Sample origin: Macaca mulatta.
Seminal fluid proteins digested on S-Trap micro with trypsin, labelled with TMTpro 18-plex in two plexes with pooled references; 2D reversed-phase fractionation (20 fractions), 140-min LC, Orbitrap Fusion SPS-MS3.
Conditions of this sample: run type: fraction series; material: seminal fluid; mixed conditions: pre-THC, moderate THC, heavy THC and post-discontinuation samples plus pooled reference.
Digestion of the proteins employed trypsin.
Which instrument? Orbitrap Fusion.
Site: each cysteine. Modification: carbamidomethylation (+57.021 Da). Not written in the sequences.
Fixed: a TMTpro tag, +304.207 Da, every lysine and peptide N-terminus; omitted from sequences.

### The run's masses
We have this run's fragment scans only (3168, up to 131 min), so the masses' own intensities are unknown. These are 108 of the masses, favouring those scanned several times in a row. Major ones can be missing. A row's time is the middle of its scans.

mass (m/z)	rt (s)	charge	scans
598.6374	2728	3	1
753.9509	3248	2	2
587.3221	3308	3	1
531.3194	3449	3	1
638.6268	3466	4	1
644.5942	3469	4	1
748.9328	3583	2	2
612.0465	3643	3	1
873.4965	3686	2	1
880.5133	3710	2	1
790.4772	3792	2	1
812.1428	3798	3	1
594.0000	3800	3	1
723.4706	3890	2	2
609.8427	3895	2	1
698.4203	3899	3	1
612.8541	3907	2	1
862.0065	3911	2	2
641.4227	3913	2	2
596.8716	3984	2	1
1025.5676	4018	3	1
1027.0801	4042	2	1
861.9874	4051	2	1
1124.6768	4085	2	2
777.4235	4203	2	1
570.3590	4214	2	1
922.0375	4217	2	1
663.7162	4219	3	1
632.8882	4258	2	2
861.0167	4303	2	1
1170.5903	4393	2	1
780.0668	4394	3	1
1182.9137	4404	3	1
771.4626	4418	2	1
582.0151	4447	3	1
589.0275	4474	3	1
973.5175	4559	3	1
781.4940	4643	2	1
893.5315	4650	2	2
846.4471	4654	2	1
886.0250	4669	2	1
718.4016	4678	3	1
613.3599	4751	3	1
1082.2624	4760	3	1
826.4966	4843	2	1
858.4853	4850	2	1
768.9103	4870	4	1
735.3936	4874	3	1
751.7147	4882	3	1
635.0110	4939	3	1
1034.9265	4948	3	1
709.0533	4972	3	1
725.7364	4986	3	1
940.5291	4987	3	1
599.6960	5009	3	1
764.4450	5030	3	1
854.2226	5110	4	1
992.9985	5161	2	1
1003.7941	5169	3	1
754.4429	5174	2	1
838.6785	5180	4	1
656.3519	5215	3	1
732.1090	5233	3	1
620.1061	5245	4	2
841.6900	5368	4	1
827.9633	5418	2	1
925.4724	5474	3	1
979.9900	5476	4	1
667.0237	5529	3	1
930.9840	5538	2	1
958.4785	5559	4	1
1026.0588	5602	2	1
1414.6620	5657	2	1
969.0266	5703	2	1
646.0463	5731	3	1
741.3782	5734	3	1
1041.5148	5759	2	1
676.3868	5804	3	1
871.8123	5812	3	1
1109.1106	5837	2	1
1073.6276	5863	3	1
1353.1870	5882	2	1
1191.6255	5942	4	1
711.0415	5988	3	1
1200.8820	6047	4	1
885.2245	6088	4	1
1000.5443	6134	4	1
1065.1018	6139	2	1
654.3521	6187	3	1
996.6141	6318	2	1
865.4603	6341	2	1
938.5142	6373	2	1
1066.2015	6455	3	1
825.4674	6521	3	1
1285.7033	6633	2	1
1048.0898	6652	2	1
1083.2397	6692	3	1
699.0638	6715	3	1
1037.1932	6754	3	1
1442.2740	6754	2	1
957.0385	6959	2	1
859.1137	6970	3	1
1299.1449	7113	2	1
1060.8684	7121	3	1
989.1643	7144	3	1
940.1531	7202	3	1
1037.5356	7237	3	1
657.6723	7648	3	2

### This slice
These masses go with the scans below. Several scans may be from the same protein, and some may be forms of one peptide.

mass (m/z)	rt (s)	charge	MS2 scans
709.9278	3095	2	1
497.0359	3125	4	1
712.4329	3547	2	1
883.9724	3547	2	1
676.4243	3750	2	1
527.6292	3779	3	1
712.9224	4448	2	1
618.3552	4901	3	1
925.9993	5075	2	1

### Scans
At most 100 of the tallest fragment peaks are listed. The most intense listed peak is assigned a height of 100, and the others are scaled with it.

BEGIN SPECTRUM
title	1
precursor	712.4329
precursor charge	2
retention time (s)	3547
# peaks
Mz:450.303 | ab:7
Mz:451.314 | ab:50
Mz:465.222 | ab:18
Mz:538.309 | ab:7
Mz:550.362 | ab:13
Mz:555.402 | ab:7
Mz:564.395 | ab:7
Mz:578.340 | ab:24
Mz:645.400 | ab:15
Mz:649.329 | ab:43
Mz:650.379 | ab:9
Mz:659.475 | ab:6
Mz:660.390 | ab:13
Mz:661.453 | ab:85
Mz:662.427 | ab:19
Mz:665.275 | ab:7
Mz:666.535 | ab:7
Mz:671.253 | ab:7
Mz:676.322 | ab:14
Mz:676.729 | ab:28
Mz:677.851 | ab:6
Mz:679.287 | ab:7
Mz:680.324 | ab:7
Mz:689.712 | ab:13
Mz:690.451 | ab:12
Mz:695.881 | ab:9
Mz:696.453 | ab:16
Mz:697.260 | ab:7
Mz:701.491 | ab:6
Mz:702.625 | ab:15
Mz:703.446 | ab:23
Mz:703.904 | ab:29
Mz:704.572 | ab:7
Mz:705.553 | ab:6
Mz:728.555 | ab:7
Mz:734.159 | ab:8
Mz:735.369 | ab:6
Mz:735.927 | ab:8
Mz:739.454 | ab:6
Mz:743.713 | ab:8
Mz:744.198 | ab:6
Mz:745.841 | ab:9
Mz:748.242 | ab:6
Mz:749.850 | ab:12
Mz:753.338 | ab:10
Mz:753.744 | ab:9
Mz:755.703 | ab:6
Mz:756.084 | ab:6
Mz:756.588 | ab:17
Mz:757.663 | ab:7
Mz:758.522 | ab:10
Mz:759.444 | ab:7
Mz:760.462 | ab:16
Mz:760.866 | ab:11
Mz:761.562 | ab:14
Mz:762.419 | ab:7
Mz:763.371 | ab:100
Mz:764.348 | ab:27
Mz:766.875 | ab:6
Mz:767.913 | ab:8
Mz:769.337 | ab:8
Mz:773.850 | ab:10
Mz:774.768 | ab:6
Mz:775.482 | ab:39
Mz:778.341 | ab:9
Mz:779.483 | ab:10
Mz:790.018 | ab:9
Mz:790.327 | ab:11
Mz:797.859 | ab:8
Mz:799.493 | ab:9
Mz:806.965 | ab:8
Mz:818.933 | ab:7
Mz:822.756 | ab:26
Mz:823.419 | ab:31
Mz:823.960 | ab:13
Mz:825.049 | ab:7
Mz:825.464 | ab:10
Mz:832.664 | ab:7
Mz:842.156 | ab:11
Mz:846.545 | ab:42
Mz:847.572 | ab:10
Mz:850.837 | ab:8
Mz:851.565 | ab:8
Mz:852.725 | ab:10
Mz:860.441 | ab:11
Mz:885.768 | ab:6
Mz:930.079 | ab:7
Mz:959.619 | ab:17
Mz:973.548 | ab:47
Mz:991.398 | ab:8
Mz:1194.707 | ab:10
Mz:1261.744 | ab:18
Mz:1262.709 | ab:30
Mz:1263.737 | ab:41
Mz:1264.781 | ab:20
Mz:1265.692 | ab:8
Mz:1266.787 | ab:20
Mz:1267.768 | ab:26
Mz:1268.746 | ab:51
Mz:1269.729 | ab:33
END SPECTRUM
Marked peaks: y1 (451.314) | y2 (564.395) | b2 (578.340) | y3 (661.453) | precursor-H2O^2+ (703.446) | precursor-NH3^2+ (703.904) | y4 (775.482) | y5 (846.545) | b5 (860.441) | y6 (959.619) | b6 (973.548)
Candidate: CIANPIK - secure, 99%
Source protein: Isoaspartyl peptidase/L-asparaginase (ASRGL1, F6SYY2)

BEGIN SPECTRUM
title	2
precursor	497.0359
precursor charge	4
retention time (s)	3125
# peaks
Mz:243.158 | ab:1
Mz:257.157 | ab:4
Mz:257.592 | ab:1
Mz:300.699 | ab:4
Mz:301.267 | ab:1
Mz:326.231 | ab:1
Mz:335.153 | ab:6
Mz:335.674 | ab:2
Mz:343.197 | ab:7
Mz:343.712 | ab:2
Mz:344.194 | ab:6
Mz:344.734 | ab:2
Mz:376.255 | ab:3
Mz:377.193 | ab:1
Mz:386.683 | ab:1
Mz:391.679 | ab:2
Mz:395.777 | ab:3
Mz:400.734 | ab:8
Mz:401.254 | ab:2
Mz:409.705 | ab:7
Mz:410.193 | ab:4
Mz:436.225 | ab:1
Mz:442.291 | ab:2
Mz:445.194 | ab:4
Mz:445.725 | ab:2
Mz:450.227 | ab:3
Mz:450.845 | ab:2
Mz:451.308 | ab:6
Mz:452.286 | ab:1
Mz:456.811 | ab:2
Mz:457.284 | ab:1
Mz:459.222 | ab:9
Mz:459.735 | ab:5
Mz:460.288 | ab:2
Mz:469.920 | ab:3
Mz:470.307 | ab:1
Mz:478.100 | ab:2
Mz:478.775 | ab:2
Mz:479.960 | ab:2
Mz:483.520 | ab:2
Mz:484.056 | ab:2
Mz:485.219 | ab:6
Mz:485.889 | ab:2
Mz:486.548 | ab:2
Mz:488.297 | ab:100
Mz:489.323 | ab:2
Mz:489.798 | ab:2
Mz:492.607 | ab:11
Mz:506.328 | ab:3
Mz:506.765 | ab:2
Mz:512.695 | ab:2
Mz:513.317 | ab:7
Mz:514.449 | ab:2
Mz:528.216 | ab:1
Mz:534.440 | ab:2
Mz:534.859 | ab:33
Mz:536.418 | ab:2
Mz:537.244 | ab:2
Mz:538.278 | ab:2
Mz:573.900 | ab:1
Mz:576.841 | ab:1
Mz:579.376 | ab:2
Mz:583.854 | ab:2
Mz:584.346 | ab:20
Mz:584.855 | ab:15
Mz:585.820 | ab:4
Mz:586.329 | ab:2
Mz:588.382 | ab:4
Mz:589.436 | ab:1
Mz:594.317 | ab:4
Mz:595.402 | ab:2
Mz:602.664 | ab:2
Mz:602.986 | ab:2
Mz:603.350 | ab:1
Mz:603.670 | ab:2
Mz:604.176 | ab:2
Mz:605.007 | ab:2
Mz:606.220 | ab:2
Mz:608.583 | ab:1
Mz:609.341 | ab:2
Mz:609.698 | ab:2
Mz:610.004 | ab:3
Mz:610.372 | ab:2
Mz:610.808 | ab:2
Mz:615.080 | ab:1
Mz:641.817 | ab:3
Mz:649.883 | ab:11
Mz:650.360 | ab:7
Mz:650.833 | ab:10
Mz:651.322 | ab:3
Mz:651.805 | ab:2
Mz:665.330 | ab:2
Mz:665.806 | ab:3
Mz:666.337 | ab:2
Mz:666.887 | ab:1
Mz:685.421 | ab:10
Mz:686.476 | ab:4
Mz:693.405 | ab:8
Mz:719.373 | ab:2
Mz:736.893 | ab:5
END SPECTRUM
Marked peaks: b2^2+ (257.157) | b4^2+ (344.194) | b1 (376.255) | b5^2+ (409.705) | b6-H2O^2+ (450.227) | y1 (451.308) | y6^2+ (506.328) | b2 (513.317) | y8^2+ (584.346) | y8^2+ iso1 (584.855) | b9-NH3^2+ (585.820) | b9-NH3^2+ iso1 (586.329) | y2 (588.382) | b9^2+ (594.317) | y9^2+ (649.883) | b10^2+ (650.833) | y3 (685.421) | y10^2+ (693.405) | y11^2+ (736.893)
Candidate: AHSSMVGVNLPHK - secure, 99%
Source protein: Phosphoglycerate kinase (PGK2, F7H0D2)

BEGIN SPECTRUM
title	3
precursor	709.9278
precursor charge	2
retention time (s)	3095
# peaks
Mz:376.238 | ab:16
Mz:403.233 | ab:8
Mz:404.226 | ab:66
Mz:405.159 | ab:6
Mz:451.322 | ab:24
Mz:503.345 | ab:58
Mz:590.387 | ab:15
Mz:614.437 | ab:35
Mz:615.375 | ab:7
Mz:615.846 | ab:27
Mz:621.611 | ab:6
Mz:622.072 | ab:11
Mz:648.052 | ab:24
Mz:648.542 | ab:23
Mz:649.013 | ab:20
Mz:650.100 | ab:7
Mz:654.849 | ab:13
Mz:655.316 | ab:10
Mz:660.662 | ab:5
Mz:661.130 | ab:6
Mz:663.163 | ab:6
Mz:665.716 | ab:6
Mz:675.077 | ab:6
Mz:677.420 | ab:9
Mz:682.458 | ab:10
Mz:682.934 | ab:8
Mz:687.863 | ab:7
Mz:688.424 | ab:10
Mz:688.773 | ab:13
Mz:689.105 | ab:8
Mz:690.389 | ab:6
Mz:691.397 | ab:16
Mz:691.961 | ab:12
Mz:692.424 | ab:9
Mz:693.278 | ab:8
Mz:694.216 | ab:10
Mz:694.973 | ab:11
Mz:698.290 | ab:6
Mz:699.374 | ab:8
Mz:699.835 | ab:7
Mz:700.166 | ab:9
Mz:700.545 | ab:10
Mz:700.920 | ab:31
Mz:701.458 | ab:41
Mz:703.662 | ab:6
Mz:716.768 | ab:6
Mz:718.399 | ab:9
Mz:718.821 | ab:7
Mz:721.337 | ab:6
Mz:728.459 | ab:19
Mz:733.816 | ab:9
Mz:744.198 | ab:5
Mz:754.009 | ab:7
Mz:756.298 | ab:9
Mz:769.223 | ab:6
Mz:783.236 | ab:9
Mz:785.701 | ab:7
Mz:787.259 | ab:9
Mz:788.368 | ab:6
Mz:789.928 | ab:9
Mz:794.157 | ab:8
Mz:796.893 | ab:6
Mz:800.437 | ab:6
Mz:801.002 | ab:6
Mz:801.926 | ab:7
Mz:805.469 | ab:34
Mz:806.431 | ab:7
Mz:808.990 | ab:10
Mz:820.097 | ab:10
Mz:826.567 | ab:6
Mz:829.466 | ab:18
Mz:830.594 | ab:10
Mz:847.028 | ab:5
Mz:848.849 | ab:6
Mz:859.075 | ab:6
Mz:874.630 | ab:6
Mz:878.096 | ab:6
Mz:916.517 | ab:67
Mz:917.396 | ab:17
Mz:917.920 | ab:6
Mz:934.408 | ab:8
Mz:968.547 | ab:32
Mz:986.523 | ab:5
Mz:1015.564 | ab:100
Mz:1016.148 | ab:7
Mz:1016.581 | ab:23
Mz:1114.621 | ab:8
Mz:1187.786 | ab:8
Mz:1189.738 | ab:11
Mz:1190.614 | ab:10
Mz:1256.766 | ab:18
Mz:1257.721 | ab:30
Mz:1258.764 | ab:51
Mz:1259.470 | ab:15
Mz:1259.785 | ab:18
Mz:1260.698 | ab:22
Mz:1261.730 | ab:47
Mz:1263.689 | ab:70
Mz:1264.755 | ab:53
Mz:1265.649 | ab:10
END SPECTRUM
Marked peaks: y1 (451.322) | b2 (503.345) | b3 (590.387) | precursor-H2O^2+ (700.920) | b5 (805.469) | y4 (829.466) | y5 (916.517) | b6 (968.547) | y6 (1015.564) | y6 iso1 (1016.581)
Candidate: VVSTNYK - secure, 99%
Source protein: Lipocalin 2 (LCN2, H9H4D4)

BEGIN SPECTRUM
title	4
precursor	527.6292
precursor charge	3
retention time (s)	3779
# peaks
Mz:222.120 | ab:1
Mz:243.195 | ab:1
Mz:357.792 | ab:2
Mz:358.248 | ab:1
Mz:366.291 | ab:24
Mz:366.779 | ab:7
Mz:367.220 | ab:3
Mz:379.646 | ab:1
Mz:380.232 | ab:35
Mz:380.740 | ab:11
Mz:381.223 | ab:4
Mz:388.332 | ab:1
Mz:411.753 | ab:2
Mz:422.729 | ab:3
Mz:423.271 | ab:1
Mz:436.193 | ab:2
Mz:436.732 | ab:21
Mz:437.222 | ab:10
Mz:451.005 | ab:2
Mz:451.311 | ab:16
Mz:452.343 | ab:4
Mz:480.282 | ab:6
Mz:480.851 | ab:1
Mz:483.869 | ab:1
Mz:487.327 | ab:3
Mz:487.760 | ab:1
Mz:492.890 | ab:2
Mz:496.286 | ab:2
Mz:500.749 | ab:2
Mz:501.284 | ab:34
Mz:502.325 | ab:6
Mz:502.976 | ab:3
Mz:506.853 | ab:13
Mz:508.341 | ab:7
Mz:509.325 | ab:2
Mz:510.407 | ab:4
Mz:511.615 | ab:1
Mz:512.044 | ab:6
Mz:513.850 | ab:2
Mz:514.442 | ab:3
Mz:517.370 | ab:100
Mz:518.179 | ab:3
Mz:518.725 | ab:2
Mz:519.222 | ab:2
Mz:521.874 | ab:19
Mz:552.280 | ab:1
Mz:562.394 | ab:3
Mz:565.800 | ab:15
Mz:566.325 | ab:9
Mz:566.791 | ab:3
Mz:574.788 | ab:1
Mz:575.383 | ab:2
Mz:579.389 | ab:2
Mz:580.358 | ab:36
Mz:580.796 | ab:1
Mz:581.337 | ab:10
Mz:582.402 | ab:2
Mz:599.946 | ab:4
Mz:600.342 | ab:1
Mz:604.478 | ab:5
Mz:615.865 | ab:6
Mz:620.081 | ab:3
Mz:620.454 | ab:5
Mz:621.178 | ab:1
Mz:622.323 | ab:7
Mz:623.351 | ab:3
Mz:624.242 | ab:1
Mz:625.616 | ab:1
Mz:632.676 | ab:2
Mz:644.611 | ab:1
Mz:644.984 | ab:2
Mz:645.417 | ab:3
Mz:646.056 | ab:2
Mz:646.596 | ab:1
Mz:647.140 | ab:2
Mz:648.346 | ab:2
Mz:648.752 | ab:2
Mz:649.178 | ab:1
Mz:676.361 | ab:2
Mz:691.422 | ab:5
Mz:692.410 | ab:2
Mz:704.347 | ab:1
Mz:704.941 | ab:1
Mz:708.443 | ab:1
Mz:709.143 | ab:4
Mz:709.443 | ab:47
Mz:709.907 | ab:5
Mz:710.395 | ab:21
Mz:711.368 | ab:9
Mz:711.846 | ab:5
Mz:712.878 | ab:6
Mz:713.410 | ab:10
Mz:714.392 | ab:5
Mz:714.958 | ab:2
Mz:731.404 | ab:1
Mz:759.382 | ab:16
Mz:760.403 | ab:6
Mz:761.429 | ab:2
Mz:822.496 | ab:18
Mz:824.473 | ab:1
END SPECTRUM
Marked peaks: y4^2+ (411.753) | b4^2+ (436.732) | internal-WHL (437.222) | y1 (451.311) | y5^2+ (480.282) | b6^2+ (565.800) | y2 (580.358) | b2 (622.323) | y3-H2O (691.422) | a3 (731.404) | b3 (759.382) | y4 (822.496)
Candidate: MWHLEEK - secure, 98%
Source protein: Alpha-1-antitrypsin (LOC701220, A0A5F8ANV5)

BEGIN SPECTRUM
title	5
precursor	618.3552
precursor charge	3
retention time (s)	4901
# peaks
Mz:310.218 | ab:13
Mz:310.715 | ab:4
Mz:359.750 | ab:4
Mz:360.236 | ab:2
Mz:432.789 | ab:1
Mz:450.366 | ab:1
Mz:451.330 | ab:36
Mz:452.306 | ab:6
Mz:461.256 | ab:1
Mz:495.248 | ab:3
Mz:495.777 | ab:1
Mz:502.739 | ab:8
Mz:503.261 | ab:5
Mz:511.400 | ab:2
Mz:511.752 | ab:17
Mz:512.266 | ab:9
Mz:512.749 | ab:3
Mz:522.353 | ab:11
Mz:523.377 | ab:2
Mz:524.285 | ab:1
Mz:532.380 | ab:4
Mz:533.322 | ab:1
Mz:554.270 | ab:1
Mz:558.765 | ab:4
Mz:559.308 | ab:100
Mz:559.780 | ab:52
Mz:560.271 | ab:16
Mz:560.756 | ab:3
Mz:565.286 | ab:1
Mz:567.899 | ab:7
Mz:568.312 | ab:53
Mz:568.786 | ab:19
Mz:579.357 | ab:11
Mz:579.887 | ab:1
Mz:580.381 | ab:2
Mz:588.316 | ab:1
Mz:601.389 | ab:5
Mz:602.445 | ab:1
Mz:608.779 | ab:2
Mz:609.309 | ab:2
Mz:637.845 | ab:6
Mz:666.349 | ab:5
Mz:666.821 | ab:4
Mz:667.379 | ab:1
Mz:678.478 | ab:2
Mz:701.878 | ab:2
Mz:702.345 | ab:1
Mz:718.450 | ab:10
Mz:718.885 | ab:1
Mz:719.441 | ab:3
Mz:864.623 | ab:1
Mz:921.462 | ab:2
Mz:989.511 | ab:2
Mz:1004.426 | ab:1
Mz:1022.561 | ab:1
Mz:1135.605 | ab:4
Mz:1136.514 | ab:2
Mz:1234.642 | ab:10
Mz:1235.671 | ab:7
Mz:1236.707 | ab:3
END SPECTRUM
Marked peaks: y3^2+ (310.218) | y3^2+ iso1 (310.715) | y4^2+ (359.750) | y1 (451.330) | y2 (522.353) | b2 (565.286) | y10-NH3^2+ (701.878) | y4 (718.450) | y4 iso1 (719.441) | b5 (921.462) | b7 (1135.605) | b8 (1234.642)
Candidate: EMPMQTLVPAK - secure, 99%
Source protein: Prosaposin (EGK_19750, G7N278)

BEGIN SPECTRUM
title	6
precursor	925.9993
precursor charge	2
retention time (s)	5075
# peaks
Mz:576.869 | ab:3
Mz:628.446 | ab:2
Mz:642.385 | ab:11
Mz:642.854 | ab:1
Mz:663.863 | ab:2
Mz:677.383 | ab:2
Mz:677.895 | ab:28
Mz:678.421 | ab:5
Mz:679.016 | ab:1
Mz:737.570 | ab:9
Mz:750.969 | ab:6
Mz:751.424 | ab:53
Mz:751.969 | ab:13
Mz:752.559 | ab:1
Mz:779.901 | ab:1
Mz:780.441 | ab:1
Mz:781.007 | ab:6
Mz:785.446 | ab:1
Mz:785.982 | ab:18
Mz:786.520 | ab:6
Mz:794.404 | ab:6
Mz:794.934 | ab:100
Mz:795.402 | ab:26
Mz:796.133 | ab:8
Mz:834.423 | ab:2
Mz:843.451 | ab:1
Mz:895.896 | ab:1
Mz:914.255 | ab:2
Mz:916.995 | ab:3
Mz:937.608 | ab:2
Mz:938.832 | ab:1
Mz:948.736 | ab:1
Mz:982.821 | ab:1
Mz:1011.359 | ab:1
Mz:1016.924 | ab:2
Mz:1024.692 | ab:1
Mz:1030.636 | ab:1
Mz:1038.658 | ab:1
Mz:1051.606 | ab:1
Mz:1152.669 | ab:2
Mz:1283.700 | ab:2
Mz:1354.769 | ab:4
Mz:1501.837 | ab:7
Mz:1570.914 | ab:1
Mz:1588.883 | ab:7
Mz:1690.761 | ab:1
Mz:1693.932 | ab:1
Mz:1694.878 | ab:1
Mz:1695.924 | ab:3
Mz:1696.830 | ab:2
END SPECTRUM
Marked peaks: b5^2+ (576.869) | b6^2+ (642.385) | b7^2+ (677.895) | b8^2+ (751.424) | b9^2+ (794.934) | b10^2+ (843.451) | precursor-H2O^2+ (916.995) | b3 (937.608) | b4 (1038.658) | b5 (1152.669) | b6 (1283.700) | b7 (1354.769) | b8 (1501.837) | b9-H2O (1570.914) | b9 (1588.883)
Candidate: KAETNMAFSPF - secure, 98%
Source protein: Plasma protease C1 inhibitor (SERPING1, F7F4G6)

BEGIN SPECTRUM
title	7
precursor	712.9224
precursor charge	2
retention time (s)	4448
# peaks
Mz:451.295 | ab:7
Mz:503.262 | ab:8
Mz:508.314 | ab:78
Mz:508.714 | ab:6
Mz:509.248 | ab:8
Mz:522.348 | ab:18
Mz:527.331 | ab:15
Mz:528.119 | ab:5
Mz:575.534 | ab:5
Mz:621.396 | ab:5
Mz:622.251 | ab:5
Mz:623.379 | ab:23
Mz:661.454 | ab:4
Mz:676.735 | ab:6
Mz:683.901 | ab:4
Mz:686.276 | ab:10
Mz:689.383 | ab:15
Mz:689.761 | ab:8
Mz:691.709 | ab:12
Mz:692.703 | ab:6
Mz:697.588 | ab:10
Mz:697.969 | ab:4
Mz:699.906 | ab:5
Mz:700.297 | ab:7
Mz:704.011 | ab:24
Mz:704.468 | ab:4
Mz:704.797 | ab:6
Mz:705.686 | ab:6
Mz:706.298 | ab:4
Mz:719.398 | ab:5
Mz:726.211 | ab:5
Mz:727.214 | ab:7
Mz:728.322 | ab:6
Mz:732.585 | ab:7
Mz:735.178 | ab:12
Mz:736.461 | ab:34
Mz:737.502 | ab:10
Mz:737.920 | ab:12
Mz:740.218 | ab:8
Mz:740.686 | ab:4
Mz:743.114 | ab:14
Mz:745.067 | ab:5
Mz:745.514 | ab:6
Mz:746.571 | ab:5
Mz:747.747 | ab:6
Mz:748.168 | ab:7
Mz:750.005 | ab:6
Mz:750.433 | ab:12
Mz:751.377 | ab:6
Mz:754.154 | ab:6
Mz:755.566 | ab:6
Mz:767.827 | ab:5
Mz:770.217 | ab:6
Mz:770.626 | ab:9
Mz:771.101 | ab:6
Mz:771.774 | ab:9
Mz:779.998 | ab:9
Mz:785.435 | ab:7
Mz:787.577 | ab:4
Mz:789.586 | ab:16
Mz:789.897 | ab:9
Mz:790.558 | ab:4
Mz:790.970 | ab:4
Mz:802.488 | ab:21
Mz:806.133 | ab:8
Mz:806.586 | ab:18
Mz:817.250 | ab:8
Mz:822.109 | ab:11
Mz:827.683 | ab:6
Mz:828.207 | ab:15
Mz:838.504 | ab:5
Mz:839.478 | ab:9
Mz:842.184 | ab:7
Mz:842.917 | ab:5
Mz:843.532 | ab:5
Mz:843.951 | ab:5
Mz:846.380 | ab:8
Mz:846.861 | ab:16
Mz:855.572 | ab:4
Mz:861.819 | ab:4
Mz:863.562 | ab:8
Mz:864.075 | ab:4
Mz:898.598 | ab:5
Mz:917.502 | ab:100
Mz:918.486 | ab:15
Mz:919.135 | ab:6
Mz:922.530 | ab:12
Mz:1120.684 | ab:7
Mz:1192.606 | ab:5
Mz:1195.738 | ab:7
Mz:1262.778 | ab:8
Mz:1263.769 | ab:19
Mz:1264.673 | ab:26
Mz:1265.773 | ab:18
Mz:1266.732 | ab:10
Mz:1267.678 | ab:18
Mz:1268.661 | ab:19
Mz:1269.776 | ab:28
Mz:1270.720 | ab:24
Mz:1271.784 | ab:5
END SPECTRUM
Marked peaks: y3 (623.379) | b3 (689.383) | y4-NH3 (719.398) | y4 (736.461) | b4 (802.488) | b5 (917.502) | y5 (922.530)
Candidate: PTWLDGK - secure, 98%
Source protein: Peptidyl-prolyl cis-trans isomerase (PPIC, F7BC33)

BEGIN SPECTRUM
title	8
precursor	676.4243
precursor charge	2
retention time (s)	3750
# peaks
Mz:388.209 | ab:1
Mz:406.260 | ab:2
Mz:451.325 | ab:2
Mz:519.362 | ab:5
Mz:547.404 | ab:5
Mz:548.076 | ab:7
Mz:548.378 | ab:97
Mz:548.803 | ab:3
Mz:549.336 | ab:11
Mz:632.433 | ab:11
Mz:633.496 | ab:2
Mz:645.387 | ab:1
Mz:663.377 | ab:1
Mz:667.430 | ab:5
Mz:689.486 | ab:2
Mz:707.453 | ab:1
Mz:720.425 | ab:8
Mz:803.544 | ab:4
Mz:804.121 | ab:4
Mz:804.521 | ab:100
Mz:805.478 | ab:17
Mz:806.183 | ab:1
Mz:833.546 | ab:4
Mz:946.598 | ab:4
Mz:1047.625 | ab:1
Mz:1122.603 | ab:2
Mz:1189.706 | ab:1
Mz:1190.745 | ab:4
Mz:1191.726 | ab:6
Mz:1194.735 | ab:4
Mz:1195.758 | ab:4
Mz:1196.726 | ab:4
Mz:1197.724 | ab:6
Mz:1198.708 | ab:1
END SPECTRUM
Marked peaks: b1 (406.260) | y1 (451.325) | b2 (519.362) | y2 (548.378) | b3 (632.433) | y3-H2O (645.387) | precursor-H2O^2+ (667.430) | y4 (720.425) | y6 (946.598)
Candidate: TLLGDPK - secure, 99%
Source protein: Glutathione hydrolase (LOC700936, A0A5F7ZVA7)

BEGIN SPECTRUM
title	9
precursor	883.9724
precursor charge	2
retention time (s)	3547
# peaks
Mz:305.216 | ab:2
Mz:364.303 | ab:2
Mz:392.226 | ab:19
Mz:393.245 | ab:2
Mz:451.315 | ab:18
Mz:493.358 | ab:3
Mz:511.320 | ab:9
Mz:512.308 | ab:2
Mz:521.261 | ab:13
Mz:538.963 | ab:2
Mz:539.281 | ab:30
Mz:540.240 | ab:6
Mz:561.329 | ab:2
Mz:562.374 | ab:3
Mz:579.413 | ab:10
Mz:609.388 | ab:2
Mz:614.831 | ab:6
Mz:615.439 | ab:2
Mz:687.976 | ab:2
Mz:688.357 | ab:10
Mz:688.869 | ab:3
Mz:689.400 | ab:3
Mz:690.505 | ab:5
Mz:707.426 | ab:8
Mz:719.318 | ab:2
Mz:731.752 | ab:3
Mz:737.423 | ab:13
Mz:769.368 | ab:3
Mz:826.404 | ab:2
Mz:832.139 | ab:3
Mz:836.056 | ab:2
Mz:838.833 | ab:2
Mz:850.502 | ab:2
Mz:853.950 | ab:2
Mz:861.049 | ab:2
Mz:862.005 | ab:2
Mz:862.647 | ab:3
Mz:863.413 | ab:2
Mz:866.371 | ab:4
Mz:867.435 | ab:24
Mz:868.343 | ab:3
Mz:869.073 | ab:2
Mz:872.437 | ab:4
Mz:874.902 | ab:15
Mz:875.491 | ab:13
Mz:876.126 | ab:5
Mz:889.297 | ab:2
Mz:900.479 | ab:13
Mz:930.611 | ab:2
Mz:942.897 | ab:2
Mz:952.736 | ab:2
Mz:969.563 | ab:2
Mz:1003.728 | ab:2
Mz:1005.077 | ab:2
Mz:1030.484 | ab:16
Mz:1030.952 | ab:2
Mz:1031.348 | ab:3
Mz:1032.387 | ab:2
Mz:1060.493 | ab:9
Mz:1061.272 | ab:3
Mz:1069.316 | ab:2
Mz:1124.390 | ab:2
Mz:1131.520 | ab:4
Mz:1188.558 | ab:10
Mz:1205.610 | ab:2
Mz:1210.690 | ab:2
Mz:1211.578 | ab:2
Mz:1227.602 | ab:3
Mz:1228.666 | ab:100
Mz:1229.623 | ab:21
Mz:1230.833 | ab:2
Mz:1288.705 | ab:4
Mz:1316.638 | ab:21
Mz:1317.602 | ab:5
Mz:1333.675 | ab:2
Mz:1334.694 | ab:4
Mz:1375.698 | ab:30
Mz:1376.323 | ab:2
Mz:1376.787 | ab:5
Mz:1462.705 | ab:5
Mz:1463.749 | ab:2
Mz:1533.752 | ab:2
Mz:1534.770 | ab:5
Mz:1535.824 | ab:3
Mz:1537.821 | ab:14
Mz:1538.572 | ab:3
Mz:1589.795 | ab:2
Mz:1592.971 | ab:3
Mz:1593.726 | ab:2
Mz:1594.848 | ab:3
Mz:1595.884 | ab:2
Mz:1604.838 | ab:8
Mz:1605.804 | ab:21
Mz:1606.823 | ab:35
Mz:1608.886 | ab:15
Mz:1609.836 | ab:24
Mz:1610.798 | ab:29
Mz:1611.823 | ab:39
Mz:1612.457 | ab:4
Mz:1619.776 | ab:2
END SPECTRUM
Marked peaks: cleaved tag (305.216) | y1 (451.315) | a2 (511.320) | y2-NH3 (562.374) | y7^2+ (614.831) | y8^2+ (688.357) | y8^2+ iso1 (688.869) | y3 (707.426) | b4 (737.423) | y4 (867.435) | precursor-NH3^2+ (875.491) | b5 (900.479) | b6 (1060.493) | b7 (1188.558) | y7-NH3 (1211.578) | y7 (1228.666) | b8 (1316.638) | y8 (1375.698)
Candidate: SFPTYCQQK - secure, 99%
Source protein: Group XIIA secretory phospholipase A2 (CFI, F7HTT9)

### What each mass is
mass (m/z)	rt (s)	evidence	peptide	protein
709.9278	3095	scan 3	VVSTNYK	LCN2
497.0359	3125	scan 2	AHSSMVGVNLPHK	PGK2
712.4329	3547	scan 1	CIANPIK	ASRGL1
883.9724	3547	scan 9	SFPTYCQQK	CFI
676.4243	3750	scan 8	TLLGDPK	Glutathione hydrolase (A0A5F7ZVA7)
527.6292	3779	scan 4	MWHLEEK	Alpha-1-antitrypsin (A0A5F8ANV5)
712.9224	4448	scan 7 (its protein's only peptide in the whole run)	PTWLDGK	PPIC (rests on one peptide)
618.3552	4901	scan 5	EMPMQTLVPAK	Prosaposin (G7N278)
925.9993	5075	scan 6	KAETNMAFSPF	SERPING1